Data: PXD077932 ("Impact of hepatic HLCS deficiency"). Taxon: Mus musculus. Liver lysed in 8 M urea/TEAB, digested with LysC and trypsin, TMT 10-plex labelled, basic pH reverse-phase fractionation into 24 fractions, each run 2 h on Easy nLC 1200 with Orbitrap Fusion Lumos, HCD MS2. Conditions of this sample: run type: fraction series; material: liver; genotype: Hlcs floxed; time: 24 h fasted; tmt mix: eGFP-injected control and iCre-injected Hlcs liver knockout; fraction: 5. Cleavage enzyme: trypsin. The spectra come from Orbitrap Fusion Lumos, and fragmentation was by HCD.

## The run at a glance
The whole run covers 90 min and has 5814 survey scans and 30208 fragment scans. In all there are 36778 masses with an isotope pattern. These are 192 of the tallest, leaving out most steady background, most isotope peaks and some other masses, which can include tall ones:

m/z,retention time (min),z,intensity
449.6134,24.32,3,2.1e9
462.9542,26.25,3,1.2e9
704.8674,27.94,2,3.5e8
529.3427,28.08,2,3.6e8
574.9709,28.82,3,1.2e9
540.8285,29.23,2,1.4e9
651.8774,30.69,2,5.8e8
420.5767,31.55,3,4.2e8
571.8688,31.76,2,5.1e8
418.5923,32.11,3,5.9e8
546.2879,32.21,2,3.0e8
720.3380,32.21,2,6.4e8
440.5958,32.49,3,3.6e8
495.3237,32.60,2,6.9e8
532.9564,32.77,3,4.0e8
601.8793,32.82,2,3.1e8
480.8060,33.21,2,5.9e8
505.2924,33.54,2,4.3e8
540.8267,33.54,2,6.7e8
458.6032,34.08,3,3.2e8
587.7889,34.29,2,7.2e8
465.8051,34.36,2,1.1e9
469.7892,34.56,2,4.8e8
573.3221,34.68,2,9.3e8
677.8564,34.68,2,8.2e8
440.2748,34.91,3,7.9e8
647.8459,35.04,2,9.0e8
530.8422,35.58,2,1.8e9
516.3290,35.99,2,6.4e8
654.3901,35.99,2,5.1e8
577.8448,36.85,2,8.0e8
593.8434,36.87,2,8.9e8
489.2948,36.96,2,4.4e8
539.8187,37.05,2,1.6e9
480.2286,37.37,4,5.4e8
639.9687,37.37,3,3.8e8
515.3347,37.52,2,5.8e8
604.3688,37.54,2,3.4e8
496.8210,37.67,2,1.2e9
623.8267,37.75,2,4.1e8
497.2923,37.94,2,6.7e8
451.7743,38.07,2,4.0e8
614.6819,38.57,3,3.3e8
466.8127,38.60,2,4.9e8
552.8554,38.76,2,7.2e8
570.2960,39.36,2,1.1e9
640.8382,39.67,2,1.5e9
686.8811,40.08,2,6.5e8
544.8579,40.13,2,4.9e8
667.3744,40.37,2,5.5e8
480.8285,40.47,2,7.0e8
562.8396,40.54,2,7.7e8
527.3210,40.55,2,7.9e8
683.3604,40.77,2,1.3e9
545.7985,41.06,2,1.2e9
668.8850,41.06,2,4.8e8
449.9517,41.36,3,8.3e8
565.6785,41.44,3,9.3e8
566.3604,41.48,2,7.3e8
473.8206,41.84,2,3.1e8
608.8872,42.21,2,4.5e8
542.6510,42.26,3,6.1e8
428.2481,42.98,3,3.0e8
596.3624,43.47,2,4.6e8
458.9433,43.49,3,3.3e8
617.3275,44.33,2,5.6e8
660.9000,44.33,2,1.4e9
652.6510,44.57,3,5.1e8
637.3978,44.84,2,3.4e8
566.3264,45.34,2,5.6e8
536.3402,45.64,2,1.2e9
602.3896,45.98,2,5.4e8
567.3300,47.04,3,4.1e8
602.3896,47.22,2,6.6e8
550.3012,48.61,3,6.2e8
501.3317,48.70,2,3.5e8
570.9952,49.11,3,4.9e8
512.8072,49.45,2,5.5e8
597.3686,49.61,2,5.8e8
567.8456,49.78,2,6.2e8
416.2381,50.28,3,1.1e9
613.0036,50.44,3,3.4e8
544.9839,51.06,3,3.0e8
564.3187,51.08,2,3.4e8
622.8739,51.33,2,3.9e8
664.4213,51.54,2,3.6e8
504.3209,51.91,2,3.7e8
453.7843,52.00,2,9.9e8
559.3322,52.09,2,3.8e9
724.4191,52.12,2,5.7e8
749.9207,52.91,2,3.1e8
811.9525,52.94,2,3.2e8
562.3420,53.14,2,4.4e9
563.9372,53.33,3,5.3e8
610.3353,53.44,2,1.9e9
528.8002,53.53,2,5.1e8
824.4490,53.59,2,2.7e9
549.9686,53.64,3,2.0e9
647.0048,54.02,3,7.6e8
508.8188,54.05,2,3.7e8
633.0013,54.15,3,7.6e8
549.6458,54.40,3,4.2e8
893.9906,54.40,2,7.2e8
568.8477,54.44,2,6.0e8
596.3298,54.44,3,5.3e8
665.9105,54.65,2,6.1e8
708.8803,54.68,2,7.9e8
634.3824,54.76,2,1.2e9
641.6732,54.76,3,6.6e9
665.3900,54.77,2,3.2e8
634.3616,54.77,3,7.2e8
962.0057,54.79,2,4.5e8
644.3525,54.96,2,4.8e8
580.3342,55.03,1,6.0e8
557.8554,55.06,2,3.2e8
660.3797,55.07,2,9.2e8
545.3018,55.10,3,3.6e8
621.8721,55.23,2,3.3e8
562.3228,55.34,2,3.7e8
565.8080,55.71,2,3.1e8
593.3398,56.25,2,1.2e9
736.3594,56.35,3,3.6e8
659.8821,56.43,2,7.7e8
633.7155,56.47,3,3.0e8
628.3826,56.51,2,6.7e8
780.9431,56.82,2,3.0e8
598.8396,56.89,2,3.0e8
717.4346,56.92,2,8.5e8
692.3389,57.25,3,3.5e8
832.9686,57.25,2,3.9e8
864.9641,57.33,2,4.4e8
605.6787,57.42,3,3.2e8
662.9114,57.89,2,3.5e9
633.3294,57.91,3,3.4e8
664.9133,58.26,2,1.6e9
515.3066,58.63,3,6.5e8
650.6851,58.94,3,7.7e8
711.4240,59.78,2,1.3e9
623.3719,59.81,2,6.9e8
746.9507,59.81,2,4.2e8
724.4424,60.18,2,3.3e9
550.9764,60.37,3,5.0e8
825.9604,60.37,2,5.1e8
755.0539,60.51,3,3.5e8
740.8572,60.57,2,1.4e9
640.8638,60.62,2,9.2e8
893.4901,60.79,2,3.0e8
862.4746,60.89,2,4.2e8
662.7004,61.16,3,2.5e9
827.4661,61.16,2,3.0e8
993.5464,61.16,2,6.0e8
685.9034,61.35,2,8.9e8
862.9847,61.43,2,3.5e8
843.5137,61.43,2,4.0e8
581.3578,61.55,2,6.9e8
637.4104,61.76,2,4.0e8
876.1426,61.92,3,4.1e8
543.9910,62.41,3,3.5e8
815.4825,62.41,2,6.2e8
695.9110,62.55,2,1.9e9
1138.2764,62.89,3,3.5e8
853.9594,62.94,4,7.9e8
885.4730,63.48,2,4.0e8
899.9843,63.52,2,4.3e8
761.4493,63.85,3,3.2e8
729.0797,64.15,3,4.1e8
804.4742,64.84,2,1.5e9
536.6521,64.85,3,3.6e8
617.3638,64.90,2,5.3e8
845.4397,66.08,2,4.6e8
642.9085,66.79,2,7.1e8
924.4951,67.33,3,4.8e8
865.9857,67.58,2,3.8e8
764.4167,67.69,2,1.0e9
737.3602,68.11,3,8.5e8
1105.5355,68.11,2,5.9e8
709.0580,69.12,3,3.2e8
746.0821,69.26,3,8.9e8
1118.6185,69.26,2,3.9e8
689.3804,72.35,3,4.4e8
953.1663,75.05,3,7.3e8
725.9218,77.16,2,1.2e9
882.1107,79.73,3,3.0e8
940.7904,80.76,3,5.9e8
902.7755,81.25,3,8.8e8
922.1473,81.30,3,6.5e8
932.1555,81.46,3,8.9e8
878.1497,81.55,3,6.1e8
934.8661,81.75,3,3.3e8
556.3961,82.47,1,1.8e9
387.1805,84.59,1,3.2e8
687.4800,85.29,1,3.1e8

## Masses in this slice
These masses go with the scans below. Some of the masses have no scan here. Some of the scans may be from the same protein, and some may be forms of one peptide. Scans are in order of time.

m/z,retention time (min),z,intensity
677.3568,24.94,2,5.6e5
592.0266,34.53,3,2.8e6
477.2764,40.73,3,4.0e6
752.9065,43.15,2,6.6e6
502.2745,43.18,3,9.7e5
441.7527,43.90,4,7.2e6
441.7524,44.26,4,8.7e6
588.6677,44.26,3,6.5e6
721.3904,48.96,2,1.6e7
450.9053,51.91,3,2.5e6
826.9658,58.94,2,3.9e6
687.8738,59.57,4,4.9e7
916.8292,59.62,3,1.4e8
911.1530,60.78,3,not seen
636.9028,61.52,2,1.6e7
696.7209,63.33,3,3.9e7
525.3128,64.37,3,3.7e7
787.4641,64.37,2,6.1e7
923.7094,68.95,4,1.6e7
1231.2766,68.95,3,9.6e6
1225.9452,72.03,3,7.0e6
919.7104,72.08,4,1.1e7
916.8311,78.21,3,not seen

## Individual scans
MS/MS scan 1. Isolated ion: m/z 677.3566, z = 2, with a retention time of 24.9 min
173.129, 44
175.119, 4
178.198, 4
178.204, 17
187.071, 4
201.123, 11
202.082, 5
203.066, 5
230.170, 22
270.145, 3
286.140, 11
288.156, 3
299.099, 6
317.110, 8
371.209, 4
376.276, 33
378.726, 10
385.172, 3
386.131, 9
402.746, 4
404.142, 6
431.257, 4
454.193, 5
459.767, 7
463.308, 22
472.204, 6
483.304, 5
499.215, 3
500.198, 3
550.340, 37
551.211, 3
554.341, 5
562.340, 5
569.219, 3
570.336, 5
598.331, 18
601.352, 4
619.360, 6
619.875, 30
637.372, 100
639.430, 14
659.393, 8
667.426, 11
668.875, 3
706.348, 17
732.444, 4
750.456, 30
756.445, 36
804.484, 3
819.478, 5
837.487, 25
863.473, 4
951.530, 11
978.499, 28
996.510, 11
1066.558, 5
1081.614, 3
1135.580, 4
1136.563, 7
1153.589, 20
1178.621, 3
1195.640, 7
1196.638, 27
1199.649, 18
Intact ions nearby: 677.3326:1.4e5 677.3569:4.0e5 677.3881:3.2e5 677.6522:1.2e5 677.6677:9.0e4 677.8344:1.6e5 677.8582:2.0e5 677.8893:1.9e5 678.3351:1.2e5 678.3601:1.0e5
Shortlist:
* TVSDNSLSSSK[+229.1629] 99%
Peaks accounted for: 173.13 [a2]; 201.12 [b2]; 202.08 [int NS]; 203.07 [int SD]; 230.17 [tag ion]; 270.15 [b3-H2O]; 288.16 [b3]; 299.10 [int SDN-H2O]; 317.11 [int SDN]; 376.28 [y1]; 385.17 [b4-H2O]; 404.14 [int SDNS]; 463.31 [y2]; 499.22 [b5-H2O]; 500.20 [b5-NH3]; 550.34 [y3]; 619.36 [y4-H2O]; 637.37 [y4]; 732.44 [y5-H2O]; 750.46 [y5]; 819.48 [y6-H2O]; 837.49 [y6]; 951.53 [y7]; 1066.56 [y8]; 1135.58 [y9-H2O]; 1136.56 [y9-NH3]; 1153.59 [y9]

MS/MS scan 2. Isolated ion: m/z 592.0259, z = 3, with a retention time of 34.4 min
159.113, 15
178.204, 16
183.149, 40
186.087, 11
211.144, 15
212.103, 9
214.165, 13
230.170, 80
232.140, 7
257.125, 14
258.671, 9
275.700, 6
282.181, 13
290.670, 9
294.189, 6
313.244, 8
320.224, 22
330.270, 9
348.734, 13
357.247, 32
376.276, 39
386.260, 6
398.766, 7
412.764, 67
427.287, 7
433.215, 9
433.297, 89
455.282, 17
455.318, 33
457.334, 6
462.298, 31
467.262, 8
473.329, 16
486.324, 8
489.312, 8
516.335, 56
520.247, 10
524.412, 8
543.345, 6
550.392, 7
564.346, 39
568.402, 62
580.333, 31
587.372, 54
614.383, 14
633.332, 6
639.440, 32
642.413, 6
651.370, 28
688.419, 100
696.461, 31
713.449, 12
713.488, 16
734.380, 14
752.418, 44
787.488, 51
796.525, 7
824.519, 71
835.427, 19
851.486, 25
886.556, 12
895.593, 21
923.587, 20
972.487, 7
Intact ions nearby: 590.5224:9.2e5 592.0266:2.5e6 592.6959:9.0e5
Shortlist:
* K[+229.1629]PIAGQVVTAM[+15.9949]GK[+229.1629] 98%
Peaks accounted for: 183.15 [int PI-CO]; 186.09 [int GQ]; 211.14 [int PI]; 230.17 [tag ion]; 257.13 [int AGQ]; 258.67 [y3-CH4SO^2]; 275.70 [b3-H2O^2]; 282.18 [int PIA]; 290.67 [y3^2]; 320.22 [b4^2]; 330.27 [a1]; 348.73 [b5^2]; 376.28 [y1]; 412.76 [b6^2]; 433.30 [y2]; 455.32 [b2]; 462.30 [b7^2]; 467.26 [int PIAGQ]; 516.34 [y3-CH4SO]; 550.39 [b3-H2O]; 568.40 [b3]; 580.33 [y3]; 587.37 [y4-CH4SO]; 639.44 [b4]; 651.37 [y4]; 688.42 [y5-CH4SO]; 696.46 [b5]; 752.42 [y5]; 787.49 [y6-CH4SO]; 796.53 [a6]; 824.52 [b6]; 851.49 [y6]; 886.56 [y7-CH4SO]; 895.59 [a7]; 923.59 [b7]

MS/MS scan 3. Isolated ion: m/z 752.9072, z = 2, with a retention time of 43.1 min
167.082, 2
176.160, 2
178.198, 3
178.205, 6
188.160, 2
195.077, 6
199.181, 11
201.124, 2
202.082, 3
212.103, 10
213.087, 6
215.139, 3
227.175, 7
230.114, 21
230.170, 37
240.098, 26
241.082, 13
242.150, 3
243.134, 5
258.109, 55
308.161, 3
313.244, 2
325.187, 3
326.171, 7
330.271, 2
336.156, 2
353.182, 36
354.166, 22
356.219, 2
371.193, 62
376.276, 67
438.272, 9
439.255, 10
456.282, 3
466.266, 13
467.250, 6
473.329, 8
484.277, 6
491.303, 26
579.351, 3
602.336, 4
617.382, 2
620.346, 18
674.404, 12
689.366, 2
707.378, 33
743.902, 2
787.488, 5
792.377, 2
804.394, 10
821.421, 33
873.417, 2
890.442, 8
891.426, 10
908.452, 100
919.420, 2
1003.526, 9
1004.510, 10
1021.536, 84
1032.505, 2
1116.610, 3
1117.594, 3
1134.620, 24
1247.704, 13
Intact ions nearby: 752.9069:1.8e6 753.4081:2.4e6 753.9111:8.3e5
Shortlist:
* QELILSNSEDK[+229.1629] 99%
Peaks accounted for: 199.18 [int LI-CO]; 201.12 [int LS]; 202.08 [int SN]; 215.14 [int EL-CO]; 227.18 [int LI]; 230.11 [a2]; 230.17 [tag ion]; 240.10 [b2-H2O]; 241.08 [b2-NH3]; 243.13 [int EL]; 258.11 [b2]; 353.18 [b3-H2O]; 354.17 [b3-NH3]; 356.22 [int ELI]; 371.19 [b3]; 376.28 [y1]; 456.28 [a4]; 466.27 [b4-H2O]; 467.25 [b4-NH3]; 484.28 [b4]; 491.30 [y2]; 579.35 [b5-H2O]; 602.34 [y3-H2O]; 620.35 [y3]; 689.37 [y4-H2O]; 707.38 [y4]; 743.90 [prec-H2O^2]; 804.39 [y5-NH3]; 821.42 [y5]; 890.44 [y6-H2O]; 891.43 [y6-NH3]; 908.45 [y6]; 1003.53 [y7-H2O]; 1004.51 [y7-NH3]; 1021.54 [y7]; 1116.61 [y8-H2O]; 1117.59 [y8-NH3]; 1134.62 [y8]; 1247.70 [y9]

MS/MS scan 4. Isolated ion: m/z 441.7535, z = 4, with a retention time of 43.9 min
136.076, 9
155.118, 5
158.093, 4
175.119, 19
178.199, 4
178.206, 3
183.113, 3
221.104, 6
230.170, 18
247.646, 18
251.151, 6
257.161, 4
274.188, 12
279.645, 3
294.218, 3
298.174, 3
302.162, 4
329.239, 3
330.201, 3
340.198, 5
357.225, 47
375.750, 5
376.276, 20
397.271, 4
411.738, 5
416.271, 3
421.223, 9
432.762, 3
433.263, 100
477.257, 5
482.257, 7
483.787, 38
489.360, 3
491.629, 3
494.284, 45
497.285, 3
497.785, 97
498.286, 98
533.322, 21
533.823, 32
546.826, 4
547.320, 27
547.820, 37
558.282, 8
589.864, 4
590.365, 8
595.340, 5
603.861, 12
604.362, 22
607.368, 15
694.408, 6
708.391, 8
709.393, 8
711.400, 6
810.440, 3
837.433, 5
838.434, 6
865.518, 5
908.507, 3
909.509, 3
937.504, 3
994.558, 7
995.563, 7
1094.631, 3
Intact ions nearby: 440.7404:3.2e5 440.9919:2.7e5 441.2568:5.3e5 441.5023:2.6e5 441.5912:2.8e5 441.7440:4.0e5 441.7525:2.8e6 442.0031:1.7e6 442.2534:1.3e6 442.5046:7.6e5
Shortlist:
* [+229.1629]-K[+229.1629]YDEVLHM[+15.9949]VR 99%
Peaks accounted for: 136.08 [Y immonium]; 158.09 [y1-NH3]; 175.12 [y1]; 230.17 [tag ion]; 247.65 [y4-CH4SO^2]; 257.16 [y2-NH3]; 274.19 [y2]; 279.65 [y4^2]; 294.22 [b1^2]; 357.23 [y3-CH4SO]; 375.75 [b2^2]; 421.22 [y3]; 433.26 [b3^2]; 494.28 [y4-CH4SO]; 497.79 [b4^2]; 498.29 [b4^2 M+1]; 547.32 [b5^2]; 547.82 [b5^2 M+1]; 558.28 [y4]; 603.86 [b6^2]; 607.37 [y5-CH4SO]; 865.52 [b3]; 994.56 [b4]; 995.56 [b4 M+1]

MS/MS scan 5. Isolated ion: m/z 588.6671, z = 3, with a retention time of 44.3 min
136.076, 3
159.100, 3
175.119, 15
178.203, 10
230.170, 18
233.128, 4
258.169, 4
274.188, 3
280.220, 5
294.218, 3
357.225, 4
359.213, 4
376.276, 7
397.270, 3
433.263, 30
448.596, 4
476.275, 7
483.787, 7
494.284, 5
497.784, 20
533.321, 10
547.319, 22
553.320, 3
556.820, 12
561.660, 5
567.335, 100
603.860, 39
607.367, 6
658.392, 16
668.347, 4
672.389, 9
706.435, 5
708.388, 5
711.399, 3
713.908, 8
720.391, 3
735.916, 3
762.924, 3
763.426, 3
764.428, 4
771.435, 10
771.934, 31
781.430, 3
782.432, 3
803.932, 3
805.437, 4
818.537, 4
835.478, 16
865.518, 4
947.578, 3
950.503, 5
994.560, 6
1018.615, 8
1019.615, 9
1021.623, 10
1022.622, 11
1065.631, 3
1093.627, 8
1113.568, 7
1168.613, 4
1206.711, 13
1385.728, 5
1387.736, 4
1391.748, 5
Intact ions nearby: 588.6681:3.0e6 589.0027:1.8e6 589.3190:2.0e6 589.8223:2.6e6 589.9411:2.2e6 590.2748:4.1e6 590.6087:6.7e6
Same neutral mass as scan 4, at another charge and at about the same time. The peaks in common include that scan's b3, b3^2, b4, b4^2, b5^2, b6^2, y1 and y2.
Shortlist:
* [+229.1629]-K[+229.1629]YDEVLHM[+15.9949]VR 99%
Peaks accounted for: 136.08 [Y immonium]; 175.12 [y1]; 230.17 [tag ion]; 274.19 [y2]; 294.22 [b1^2]; 357.23 [y3-CH4SO]; 433.26 [b3^2]; 494.28 [y4-CH4SO]; 497.78 [b4^2]; 547.32 [b5^2]; 567.34 [prec-CH4SO^3]; 603.86 [b6^2]; 607.37 [y5-CH4SO]; 672.39 [b7^2]; 706.44 [y6-CH4SO]; 835.48 [y7-CH4SO]; 865.52 [b3]; 950.50 [y8-CH4SO]; 994.56 [b4]; 1065.63 [a5]; 1093.63 [b5]; 1113.57 [y9-CH4SO]; 1206.71 [b6]

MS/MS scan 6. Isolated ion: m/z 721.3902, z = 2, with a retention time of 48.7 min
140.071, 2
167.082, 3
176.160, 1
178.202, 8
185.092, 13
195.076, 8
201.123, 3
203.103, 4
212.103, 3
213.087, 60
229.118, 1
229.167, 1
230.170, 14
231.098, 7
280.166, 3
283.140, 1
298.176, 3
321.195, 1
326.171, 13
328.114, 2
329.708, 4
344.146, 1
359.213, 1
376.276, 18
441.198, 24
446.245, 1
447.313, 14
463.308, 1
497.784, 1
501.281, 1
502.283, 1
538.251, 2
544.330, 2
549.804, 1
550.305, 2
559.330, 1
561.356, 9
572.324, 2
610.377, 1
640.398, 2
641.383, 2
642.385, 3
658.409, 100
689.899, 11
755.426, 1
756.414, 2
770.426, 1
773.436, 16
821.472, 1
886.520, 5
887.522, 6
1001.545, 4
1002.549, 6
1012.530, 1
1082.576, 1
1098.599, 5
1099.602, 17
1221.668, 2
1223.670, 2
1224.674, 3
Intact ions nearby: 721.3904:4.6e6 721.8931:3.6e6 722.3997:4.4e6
Shortlist:
* ETIPDIDPNAK[+229.1629] 99%
Peaks accounted for: 201.12 [int DI-CO]; 203.10 [a2]; 212.10 [int PN]; 213.09 [b2-H2O]; 229.12 [int DI]; 230.17 [tag ion]; 231.10 [b2]; 283.14 [int PNA]; 326.17 [b3-H2O]; 344.15 [int DID]; 376.28 [y1]; 441.20 [int PDID]; 447.31 [y2]; 501.28 [y7^2]; 538.25 [b5-H2O]; 544.33 [y3-NH3]; 549.80 [y8^2]; 561.36 [y3]; 640.40 [y4-H2O]; 641.38 [y4-NH3]; 658.41 [y4]; 755.43 [y5-H2O]; 756.41 [y5-NH3]; 773.44 [y5]; 886.52 [y6]; 1001.55 [y7]; 1098.60 [y8]

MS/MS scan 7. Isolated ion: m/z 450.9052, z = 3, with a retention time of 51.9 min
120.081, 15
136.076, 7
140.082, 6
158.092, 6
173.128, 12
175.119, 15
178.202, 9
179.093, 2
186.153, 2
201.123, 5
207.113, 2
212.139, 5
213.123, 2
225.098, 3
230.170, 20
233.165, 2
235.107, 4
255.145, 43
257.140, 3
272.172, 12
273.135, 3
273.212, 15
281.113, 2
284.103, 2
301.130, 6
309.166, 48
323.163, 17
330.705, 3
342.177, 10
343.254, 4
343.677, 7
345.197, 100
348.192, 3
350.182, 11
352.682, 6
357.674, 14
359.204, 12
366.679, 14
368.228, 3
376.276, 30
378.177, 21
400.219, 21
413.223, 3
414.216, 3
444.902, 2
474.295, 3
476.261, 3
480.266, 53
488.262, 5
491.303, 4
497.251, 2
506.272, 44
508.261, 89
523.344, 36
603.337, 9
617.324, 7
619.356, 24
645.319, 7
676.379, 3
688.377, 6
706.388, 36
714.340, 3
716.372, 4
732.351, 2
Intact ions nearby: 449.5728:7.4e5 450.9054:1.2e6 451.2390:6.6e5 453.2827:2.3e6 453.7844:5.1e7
Shortlist:
* [+229.1629]-DYHSLFSPR 99%
Peaks accounted for: 120.08 [F immonium]; 136.08 [Y immonium]; 158.09 [y1-NH3]; 173.13 [int SL-CO]; 175.12 [y1]; 201.12 [int SL]; 207.11 [int FS-CO]; 225.10 [int HS]; 230.17 [tag ion]; 235.11 [int FS]; 255.15 [y2-NH3]; 272.17 [y2]; 273.14 [int YH-CO]; 301.13 [int YH]; 323.16 [b3^2]; 342.18 [y3-NH3]; 345.20 [b1]; 348.19 [int SLF]; 357.67 [b4-H2O^2]; 359.20 [y3]; 366.68 [b4^2]; 413.22 [y7-H2O^2]; 414.22 [b5-H2O^2]; 444.90 [prec-H2O^3]; 480.27 [a2]; 488.26 [y4-H2O]; 506.27 [y4]; 508.26 [b2]; 617.32 [a3]; 619.36 [y5]; 645.32 [b3]; 688.38 [y6-H2O]; 706.39 [y6]; 714.34 [b4-H2O]; 732.35 [b4]

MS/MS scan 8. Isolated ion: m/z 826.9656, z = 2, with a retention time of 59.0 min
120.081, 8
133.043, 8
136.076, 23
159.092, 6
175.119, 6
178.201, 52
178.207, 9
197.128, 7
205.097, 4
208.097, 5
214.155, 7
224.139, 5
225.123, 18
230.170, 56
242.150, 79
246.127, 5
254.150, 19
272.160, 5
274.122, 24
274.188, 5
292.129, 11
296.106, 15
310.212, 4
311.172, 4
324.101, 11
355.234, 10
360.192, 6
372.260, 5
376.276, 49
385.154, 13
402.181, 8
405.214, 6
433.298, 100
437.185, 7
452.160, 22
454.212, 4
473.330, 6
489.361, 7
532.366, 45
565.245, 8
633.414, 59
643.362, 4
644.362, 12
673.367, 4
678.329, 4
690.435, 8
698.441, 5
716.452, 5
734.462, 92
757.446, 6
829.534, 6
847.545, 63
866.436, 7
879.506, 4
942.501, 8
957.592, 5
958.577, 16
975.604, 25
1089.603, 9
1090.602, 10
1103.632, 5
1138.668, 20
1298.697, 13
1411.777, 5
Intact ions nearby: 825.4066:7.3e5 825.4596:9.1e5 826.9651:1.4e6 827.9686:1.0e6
Shortlist:
* LQLC[+57.0215]YQLTTVGK[+229.1629] 99%
Peaks accounted for: 133.04 [C(cam) immonium]; 136.08 [Y immonium]; 214.16 [a2]; 224.14 [b2-H2O]; 225.12 [b2-NH3]; 230.17 [tag ion]; 242.15 [b2]; 246.13 [int LC[+57.0215]-CO]; 274.12 [int LC[+57.0215]]; 292.13 [int YQ]; 296.11 [int C[+57.0215]Y-CO]; 324.10 [int C[+57.0215]Y]; 355.23 [b3]; 376.28 [y1]; 402.18 [int QLC[+57.0215]]; 405.21 [int YQL]; 433.30 [y2]; 437.19 [int LC[+57.0215]Y]; 452.16 [int C[+57.0215]YQ]; 532.37 [y3]; 565.25 [int QLC[+57.0215]Y]; 633.41 [y4]; 678.33 [b5]; 716.45 [y5-H2O]; 734.46 [y5]; 829.53 [y6-H2O]; 847.55 [y6]; 957.59 [y7-H2O]; 958.58 [y7-NH3]; 975.60 [y7]; 1138.67 [y8]; 1298.70 [y9]; 1411.78 [y10]

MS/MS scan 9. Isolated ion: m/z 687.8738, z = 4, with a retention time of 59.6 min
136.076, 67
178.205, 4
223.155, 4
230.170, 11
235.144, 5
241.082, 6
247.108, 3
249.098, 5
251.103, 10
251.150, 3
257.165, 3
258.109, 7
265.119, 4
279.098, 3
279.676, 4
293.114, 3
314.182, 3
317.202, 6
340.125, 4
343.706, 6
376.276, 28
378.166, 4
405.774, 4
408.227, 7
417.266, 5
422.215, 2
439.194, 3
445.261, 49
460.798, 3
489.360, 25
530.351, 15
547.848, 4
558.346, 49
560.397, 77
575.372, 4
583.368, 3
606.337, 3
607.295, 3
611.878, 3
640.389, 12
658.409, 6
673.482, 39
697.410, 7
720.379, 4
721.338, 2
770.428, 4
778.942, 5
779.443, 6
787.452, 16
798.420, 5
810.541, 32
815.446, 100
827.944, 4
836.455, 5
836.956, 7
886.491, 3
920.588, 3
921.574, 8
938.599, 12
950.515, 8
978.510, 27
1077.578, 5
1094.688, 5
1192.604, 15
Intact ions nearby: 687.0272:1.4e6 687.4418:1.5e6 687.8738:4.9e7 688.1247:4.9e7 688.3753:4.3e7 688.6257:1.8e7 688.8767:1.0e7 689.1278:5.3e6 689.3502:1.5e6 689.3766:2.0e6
Shortlist:
* [+229.1629]-SQIQEYVDYNGGAGVQHIALK[+229.1629] 99%
Peaks accounted for: 136.08 [Y immonium]; 223.16 [int HI-CO]; 230.17 [tag ion]; 251.10 [int DY-CO]; 251.15 [int HI]; 258.11 [int QE]; 265.12 [int EY-CO]; 279.10 [int DY]; 293.11 [int EY]; 317.20 [b1]; 376.28 [y1]; 378.17 [int YVD]; 405.77 [y5^2]; 417.27 [a2]; 422.22 [int GVQH]; 445.26 [b2]; 489.36 [y2]; 530.35 [a3]; 547.85 [y8^2]; 558.35 [b3]; 560.40 [y3]; 583.37 [y9^2]; 611.88 [y10^2]; 640.39 [y11^2]; 673.48 [y4]; 697.41 [y12^2]; 770.43 [y13-NH3^2]; 778.94 [y13^2]; 779.44 [y13^2 M+1]; 787.45 [a5]; 798.42 [b5-NH3]; 810.54 [y5]; 815.45 [b5]; 827.94 [y14-NH3^2]; 836.46 [y14^2]; 836.96 [y14^2 M+1]; 921.57 [y6-NH3]; 938.60 [y6]; 950.52 [a6]; 978.51 [b6]; 1077.58 [b7]; 1094.69 [y8]; 1192.60 [b8]

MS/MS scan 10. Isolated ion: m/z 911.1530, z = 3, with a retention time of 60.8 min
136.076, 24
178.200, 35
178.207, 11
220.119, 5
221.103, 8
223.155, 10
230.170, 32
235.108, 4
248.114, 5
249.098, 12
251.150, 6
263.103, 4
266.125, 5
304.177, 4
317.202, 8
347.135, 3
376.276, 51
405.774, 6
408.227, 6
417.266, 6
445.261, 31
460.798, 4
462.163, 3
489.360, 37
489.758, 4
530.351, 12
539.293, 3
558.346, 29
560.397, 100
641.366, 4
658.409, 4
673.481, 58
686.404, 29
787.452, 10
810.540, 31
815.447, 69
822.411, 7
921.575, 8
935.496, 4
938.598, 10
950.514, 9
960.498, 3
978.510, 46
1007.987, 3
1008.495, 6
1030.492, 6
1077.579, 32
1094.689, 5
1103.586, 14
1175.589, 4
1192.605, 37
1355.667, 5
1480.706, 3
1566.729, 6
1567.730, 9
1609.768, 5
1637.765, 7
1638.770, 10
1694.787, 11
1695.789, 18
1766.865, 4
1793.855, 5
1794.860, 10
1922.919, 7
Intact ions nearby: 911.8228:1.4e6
Relative to scan 9, this peptide measures about 17.03 Da lighter. Recurring here: scan 9's y1, y2, y3, y4, y5, y5^2, y6 and y8.
Shortlist:
* [+229.1629]-SQIQEYVDYN[-17.0265]GGAGVQHIALK[+229.1629] 70%
Peaks accounted for: 136.08 [Y immonium]; 223.16 [int HI-CO]; 230.17 [tag ion]; 251.15 [int HI]; 266.13 [int QH]; 317.20 [b1]; 376.28 [y1]; 405.77 [y5^2]; 417.27 [a2]; 445.26 [b2]; 489.36 [y2]; 530.35 [a3]; 558.35 [b3]; 560.40 [y3]; 658.41 [a4]; 673.48 [y4]; 686.40 [b4]; 787.45 [a5]; 810.54 [y5]; 815.45 [b5]; 921.58 [y6-NH3]; 938.60 [y6]; 950.51 [a6]; 960.50 [b6-H2O]; 978.51 [b6]; 1077.58 [b7]; 1094.69 [y8]; 1175.59 [b8-NH3]; 1192.61 [b8]; 1355.67 [b9]; 1566.73 [b12]; 1567.73 [b12 M+1]; 1609.77 [a13]; 1637.77 [b13]; 1638.77 [b13 M+1]; 1694.79 [b14]; 1695.79 [b14 M+1]; 1793.86 [b15]; 1794.86 [b15 M+1]

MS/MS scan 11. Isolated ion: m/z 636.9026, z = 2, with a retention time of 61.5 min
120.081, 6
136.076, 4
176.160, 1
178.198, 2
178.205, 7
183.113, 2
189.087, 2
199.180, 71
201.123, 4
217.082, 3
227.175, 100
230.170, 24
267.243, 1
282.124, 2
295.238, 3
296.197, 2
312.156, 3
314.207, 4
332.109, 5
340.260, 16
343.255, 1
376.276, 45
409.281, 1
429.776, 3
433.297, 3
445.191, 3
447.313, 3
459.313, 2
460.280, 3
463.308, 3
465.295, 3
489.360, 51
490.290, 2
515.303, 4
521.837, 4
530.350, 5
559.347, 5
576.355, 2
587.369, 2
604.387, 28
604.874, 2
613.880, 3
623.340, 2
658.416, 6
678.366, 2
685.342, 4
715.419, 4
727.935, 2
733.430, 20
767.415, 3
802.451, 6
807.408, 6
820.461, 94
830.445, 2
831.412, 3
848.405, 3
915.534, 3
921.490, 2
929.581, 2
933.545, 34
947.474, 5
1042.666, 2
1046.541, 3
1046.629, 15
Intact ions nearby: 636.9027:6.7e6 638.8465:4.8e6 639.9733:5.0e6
Shortlist:
* ILLISEDLK[+229.1629] 99%
Peaks accounted for: 183.11 [int IS-H2O]; 189.09 [int SE-CO]; 199.18 [a2]; 201.12 [int IS]; 217.08 [int SE]; 227.18 [b2]; 230.17 [tag ion]; 296.20 [int LIS-H2O]; 314.21 [int LIS]; 332.11 [int SED]; 340.26 [b3]; 376.28 [y1]; 445.19 [int ISED]; 489.36 [y2]; 515.30 [y7-NH3^2]; 604.39 [y3]; 715.42 [y4-H2O]; 733.43 [y4]; 802.45 [y5-H2O]; 820.46 [y5]; 915.53 [y6-H2O]; 933.55 [y6]; 1046.63 [y7]

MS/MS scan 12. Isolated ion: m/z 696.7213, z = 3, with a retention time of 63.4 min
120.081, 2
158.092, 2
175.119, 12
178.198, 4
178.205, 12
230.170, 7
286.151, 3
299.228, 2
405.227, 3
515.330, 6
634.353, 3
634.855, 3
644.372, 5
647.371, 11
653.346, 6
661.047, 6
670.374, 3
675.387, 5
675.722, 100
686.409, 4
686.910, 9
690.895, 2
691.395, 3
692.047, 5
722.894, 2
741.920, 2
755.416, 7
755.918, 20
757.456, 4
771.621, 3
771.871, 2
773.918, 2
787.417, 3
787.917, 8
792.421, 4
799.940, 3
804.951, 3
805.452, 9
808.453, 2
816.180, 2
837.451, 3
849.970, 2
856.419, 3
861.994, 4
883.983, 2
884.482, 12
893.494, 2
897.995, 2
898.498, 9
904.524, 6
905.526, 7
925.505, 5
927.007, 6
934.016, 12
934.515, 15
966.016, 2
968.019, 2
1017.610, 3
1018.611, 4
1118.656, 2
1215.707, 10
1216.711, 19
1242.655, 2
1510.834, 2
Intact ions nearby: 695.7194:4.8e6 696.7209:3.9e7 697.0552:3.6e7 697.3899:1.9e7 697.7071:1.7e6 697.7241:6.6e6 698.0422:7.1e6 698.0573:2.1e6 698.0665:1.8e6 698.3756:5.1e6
Shortlist:
* [+229.1629]-PM[+15.9949]QDRPTLFLEVIQR 95%
Peaks accounted for: 120.08 [F immonium]; 158.09 [y1-NH3]; 175.12 [y1]; 230.17 [tag ion]; 286.15 [y2-NH3]; 299.23 [a1]; 515.33 [y4]; 644.37 [y5]; 653.35 [b4-CH4SO]; 675.39 [prec-CH4SO^3]; 686.41 [y11^2]; 722.89 [b10^2]; 757.46 [y6]; 787.42 [b11^2]; 856.42 [b5-NH3]; 884.48 [b13-H2O^2]; 893.49 [b13^2]; 904.52 [y7]; 1017.61 [y8]; 1118.66 [y9]; 1215.71 [y10]

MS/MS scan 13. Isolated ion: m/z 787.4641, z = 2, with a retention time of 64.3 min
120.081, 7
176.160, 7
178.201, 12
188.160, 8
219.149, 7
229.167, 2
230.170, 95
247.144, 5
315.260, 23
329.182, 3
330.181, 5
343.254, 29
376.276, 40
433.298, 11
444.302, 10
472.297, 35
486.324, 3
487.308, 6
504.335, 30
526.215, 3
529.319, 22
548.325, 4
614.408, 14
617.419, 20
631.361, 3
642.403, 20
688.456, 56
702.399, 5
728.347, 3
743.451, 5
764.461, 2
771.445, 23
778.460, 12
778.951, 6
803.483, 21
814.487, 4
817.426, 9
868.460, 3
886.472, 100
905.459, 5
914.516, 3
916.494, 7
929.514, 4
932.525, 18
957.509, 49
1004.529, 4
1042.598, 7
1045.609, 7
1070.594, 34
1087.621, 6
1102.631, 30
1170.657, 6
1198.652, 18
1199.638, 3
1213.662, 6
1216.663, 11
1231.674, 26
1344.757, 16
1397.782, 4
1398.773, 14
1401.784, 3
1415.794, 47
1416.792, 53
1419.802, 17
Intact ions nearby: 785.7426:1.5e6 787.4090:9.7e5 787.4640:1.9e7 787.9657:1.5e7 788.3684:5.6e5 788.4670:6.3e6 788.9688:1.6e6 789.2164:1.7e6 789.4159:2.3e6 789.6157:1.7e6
Shortlist:
* [+229.1629]-LEGLEDALQK[+229.1629] 99%
Peaks accounted for: 230.17 [tag ion]; 315.26 [a1]; 343.25 [b1]; 376.28 [y1]; 444.30 [a2]; 472.30 [b2]; 486.32 [y2-H2O]; 487.31 [y2-NH3]; 504.34 [y2]; 529.32 [b3]; 614.41 [a4]; 617.42 [y3]; 642.40 [b4]; 688.46 [y4]; 743.45 [a5]; 771.45 [b5]; 778.46 [prec-H2O^2]; 778.95 [prec-NH3^2]; 803.48 [y5]; 868.46 [b6-H2O]; 886.47 [b6]; 914.52 [y6-H2O]; 929.51 [a7]; 932.53 [y6]; 957.51 [b7]; 1042.60 [a8]; 1045.61 [y7]; 1070.59 [b8]; 1102.63 [y8]; 1170.66 [a9]; 1198.65 [b9]; 1213.66 [y9-H2O]; 1231.67 [y9]

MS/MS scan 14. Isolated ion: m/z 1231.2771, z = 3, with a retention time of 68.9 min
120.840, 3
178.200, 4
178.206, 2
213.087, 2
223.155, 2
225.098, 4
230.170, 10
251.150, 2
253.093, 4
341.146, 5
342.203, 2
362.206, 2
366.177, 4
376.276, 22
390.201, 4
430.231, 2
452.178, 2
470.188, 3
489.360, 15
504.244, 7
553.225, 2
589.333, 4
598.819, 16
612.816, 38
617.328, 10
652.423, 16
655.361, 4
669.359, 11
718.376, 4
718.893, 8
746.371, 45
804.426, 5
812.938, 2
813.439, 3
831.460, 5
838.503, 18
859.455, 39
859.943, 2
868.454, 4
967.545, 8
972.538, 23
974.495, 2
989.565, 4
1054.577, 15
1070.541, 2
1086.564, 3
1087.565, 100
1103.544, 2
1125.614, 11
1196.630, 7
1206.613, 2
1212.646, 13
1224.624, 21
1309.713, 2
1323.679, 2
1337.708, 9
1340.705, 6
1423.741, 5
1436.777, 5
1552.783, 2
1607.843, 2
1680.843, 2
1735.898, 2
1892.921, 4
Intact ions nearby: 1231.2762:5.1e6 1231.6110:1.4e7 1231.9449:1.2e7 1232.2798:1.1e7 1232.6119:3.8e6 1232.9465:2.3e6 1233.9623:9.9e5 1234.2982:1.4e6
Shortlist:
* [+229.1629]-C[+57.0215]NLEIIDHIVGNQPDQEM[+15.9949]QSASEWYLK[+229.1629] 99%
Peaks accounted for: 213.09 [int PD]; 223.16 [int HI-CO]; 225.10 [int DH-CO]; 230.17 [tag ion]; 251.15 [int HI]; 253.09 [int DH]; 341.15 [int QPD]; 342.20 [int IID]; 362.21 [a1]; 366.18 [int IDH]; 376.28 [y1]; 390.20 [b1]; 470.19 [int PDQE]; 489.36 [y2]; 504.24 [b2]; 589.33 [a3]; 612.82 [b8^2]; 617.33 [b3]; 652.42 [y3]; 669.36 [b9^2]; 718.38 [a4]; 718.89 [b10^2]; 746.37 [b4]; 804.43 [b12^2]; 831.46 [a5]; 838.50 [y4]; 859.46 [b5]; 859.94 [b13-NH3^2]; 868.45 [b13^2]; 967.55 [y5]; 972.54 [b6]; 974.50 [b15^2]; 1054.58 [y6]; 1070.54 [b7-NH3]; 1087.57 [b7]; 1125.61 [y7]; 1196.63 [a8]; 1206.61 [b8-H2O]; 1212.65 [y8]; 1224.62 [b8]; 1309.71 [a9]; 1323.68 [y9-NH3]; 1337.71 [b9]; 1340.71 [y9]; 1423.74 [y10-CH4SO]; 1436.78 [b10]; 1552.78 [y11-CH4SO]; 1607.84 [b12]; 1680.84 [y12-CH4SO]; 1735.90 [b13]; 1892.92 [y14-CH4SO]

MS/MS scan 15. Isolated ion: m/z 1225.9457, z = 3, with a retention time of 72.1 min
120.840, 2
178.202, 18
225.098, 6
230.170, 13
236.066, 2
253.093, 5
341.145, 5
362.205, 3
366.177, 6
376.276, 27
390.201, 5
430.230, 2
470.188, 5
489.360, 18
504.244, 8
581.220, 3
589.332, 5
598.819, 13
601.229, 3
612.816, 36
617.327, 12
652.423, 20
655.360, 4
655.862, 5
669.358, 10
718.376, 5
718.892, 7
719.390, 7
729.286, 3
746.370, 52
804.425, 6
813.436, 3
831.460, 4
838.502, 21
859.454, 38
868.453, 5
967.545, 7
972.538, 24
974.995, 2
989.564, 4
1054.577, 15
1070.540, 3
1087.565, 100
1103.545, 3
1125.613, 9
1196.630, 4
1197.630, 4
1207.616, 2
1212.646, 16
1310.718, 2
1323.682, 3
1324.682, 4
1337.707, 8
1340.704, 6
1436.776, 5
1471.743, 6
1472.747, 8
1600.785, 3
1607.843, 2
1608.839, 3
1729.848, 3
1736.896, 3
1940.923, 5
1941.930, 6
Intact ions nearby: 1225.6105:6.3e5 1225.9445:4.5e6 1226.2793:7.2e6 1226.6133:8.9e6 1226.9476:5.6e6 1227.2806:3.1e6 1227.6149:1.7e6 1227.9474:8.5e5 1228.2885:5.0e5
Against scan 14, the neutral mass is about 15.99 Da lighter. Shared peaks include scan 14's y2, y3, y4, y5, y6, y7, y8 and y9.
Shortlist:
* [+229.1629]-C[+57.0215]NLEIIDHIVGNQPDQEMQSASEWYLK[+229.1629] 99%
Peaks accounted for: 225.10 [int DH-CO]; 230.17 [tag ion]; 253.09 [int DH]; 341.15 [int QPD]; 362.21 [a1]; 366.18 [int IDH]; 376.28 [y1]; 390.20 [b1]; 470.19 [int PDQE]; 489.36 [y2]; 504.24 [b2]; 589.33 [a3]; 601.23 [int PDQEM]; 612.82 [b8^2]; 617.33 [b3]; 652.42 [y3]; 669.36 [b9^2]; 718.38 [a4]; 718.89 [b10^2]; 719.39 [b10^2 M+1]; 729.29 [int PDQEMQ]; 746.37 [b4]; 804.43 [b12^2]; 831.46 [a5]; 838.50 [y4]; 859.45 [b5]; 868.45 [b13^2]; 967.55 [y5]; 972.54 [b6]; 1054.58 [y6]; 1070.54 [b7-NH3]; 1087.57 [b7]; 1125.61 [y7]; 1212.65 [y8]; 1323.68 [y9-NH3]; 1324.68 [y9-NH3 M+1]; 1337.71 [b9]; 1340.70 [y9]; 1436.78 [b10]; 1471.74 [y10]; 1472.75 [y10 M+1]; 1600.79 [y11]; 1607.84 [b12]; 1608.84 [b12 M+1]; 1940.92 [y14]; 1941.93 [y14 M+1]

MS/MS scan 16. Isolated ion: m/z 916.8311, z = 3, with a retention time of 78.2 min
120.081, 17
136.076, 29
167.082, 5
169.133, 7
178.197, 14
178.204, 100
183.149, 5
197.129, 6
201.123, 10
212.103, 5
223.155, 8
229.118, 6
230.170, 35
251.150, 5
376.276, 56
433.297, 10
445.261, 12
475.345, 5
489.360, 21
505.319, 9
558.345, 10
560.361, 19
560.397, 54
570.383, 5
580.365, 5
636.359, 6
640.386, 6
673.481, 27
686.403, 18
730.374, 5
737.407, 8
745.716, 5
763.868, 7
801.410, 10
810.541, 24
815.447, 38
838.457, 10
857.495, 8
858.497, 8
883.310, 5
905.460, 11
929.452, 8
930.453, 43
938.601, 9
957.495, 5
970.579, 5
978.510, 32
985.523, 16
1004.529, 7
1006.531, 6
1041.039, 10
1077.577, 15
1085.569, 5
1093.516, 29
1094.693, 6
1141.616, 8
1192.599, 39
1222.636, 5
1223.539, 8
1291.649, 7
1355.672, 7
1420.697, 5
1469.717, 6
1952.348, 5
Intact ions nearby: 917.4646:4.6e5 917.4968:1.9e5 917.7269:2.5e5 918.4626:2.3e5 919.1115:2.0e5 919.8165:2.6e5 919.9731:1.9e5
The same neutral mass as scan 9, at another charge, but 19 min later. Shared peaks include that scan's y1, y2, y3, y4, y5, y6, y8 and y11^2.
Shortlist:
* [+229.1629]-SQIQEYVDYNGGAGVQHIALK[+229.1629] 99%
Peaks accounted for: 136.08 [Y immonium]; 223.16 [int HI-CO]; 230.17 [tag ion]; 251.15 [int HI]; 376.28 [y1]; 445.26 [b2]; 489.36 [y2]; 558.35 [b3]; 560.40 [y3]; 640.39 [y11^2]; 673.48 [y4]; 686.40 [b4]; 810.54 [y5]; 815.45 [b5]; 938.60 [y6]; 978.51 [b6]; 1077.58 [b7]; 1094.69 [y8]; 1192.60 [b8]; 1355.67 [b9]; 1469.72 [b10]
Apparently also in the isolation window: [+229.1629]-WGEAGAEYVVESTGVFTTMEK[+229.1629], charge 3, m/z 917.13; its peaks: 505.32 [y2]; 636.36 [y3]; 730.37 [b5]; 737.41 [y4]; 801.41 [b6]; 838.46 [y5]; 930.45 [b7]; 985.52 [y6]; 1093.52 [b8]; 1141.62 [y8]; 1291.65 [b10]; 1420.70 [b11]

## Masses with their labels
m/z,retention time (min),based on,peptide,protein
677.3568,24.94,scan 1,TVSDNSLSSSK[+229.1629],Fnbp1
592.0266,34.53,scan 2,K[+229.1629]PIAGQVVTAM[+15.9949]GK[+229.1629],Pxn
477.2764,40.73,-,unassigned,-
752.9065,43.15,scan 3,QELILSNSEDK[+229.1629],Copa
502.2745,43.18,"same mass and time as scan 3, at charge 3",QELILSNSEDK[+229.1629],Copa
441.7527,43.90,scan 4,[+229.1629]-K[+229.1629]YDEVLHM[+15.9949]VR,Copa
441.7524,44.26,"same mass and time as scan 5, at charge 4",[+229.1629]-K[+229.1629]YDEVLHM[+15.9949]VR,Copa
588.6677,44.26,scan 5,[+229.1629]-K[+229.1629]YDEVLHM[+15.9949]VR,Copa
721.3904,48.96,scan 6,ETIPDIDPNAK[+229.1629],Copa
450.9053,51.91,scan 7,[+229.1629]-DYHSLFSPR,Pxn
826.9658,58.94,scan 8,LQLC[+57.0215]YQLTTVGK[+229.1629],Copa
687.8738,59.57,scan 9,[+229.1629]-SQIQEYVDYNGGAGVQHIALK[+229.1629],Hpd
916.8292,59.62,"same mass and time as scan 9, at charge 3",[+229.1629]-SQIQEYVDYNGGAGVQHIALK[+229.1629],Hpd
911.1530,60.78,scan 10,[+229.1629]-SQIQEYVDYN[-17.0265]GGAGVQHIALK[+229.1629] (uncertain),"Hpd, if the peptide is right"
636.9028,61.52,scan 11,ILLISEDLK[+229.1629],Ppid
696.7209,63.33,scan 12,[+229.1629]-PM[+15.9949]QDRPTLFLEVIQR,Hpd
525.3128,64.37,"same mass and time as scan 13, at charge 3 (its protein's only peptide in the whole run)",[+229.1629]-LEGLEDALQK[+229.1629],"Krt6a (or a close relative), a contaminant (rests on one peptide)"
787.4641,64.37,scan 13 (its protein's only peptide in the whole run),[+229.1629]-LEGLEDALQK[+229.1629],"Krt6a (or a close relative), a contaminant (rests on one peptide)"
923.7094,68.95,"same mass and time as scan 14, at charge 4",[+229.1629]-C[+57.0215]NLEIIDHIVGNQPDQEM[+15.9949]QSASEWYLK[+229.1629],Hpd
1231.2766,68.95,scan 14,[+229.1629]-C[+57.0215]NLEIIDHIVGNQPDQEM[+15.9949]QSASEWYLK[+229.1629],Hpd
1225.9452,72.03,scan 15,[+229.1629]-C[+57.0215]NLEIIDHIVGNQPDQEMQSASEWYLK[+229.1629],Hpd
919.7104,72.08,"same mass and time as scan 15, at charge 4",[+229.1629]-C[+57.0215]NLEIIDHIVGNQPDQEMQSASEWYLK[+229.1629],Hpd
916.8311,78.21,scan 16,[+229.1629]-SQIQEYVDYNGGAGVQHIALK[+229.1629],Hpd

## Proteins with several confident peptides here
- Scans 2 and 7: 2 peptides of Paxillin (Pxn, Q8VI36). These scans cover residues 363-375 and 408-416 of its 591 residues.
- Scans 3, 4, 5, 6 and 8: 4 peptides of Coatomer subunit alpha (Copa, Q8CIE6). These scans cover residues 261-271, 607-616, 783-793 and 1010-1021 of its 1224 residues.
- Scans 9, 12, 14, 15 and 16: 3 peptides of 4-hydroxyphenylpyruvate dioxygenase (Hpd, P49429). These scans cover residues 176-202, 250-270 and 339-353 of its 393 residues. Scan 10 may belong here too.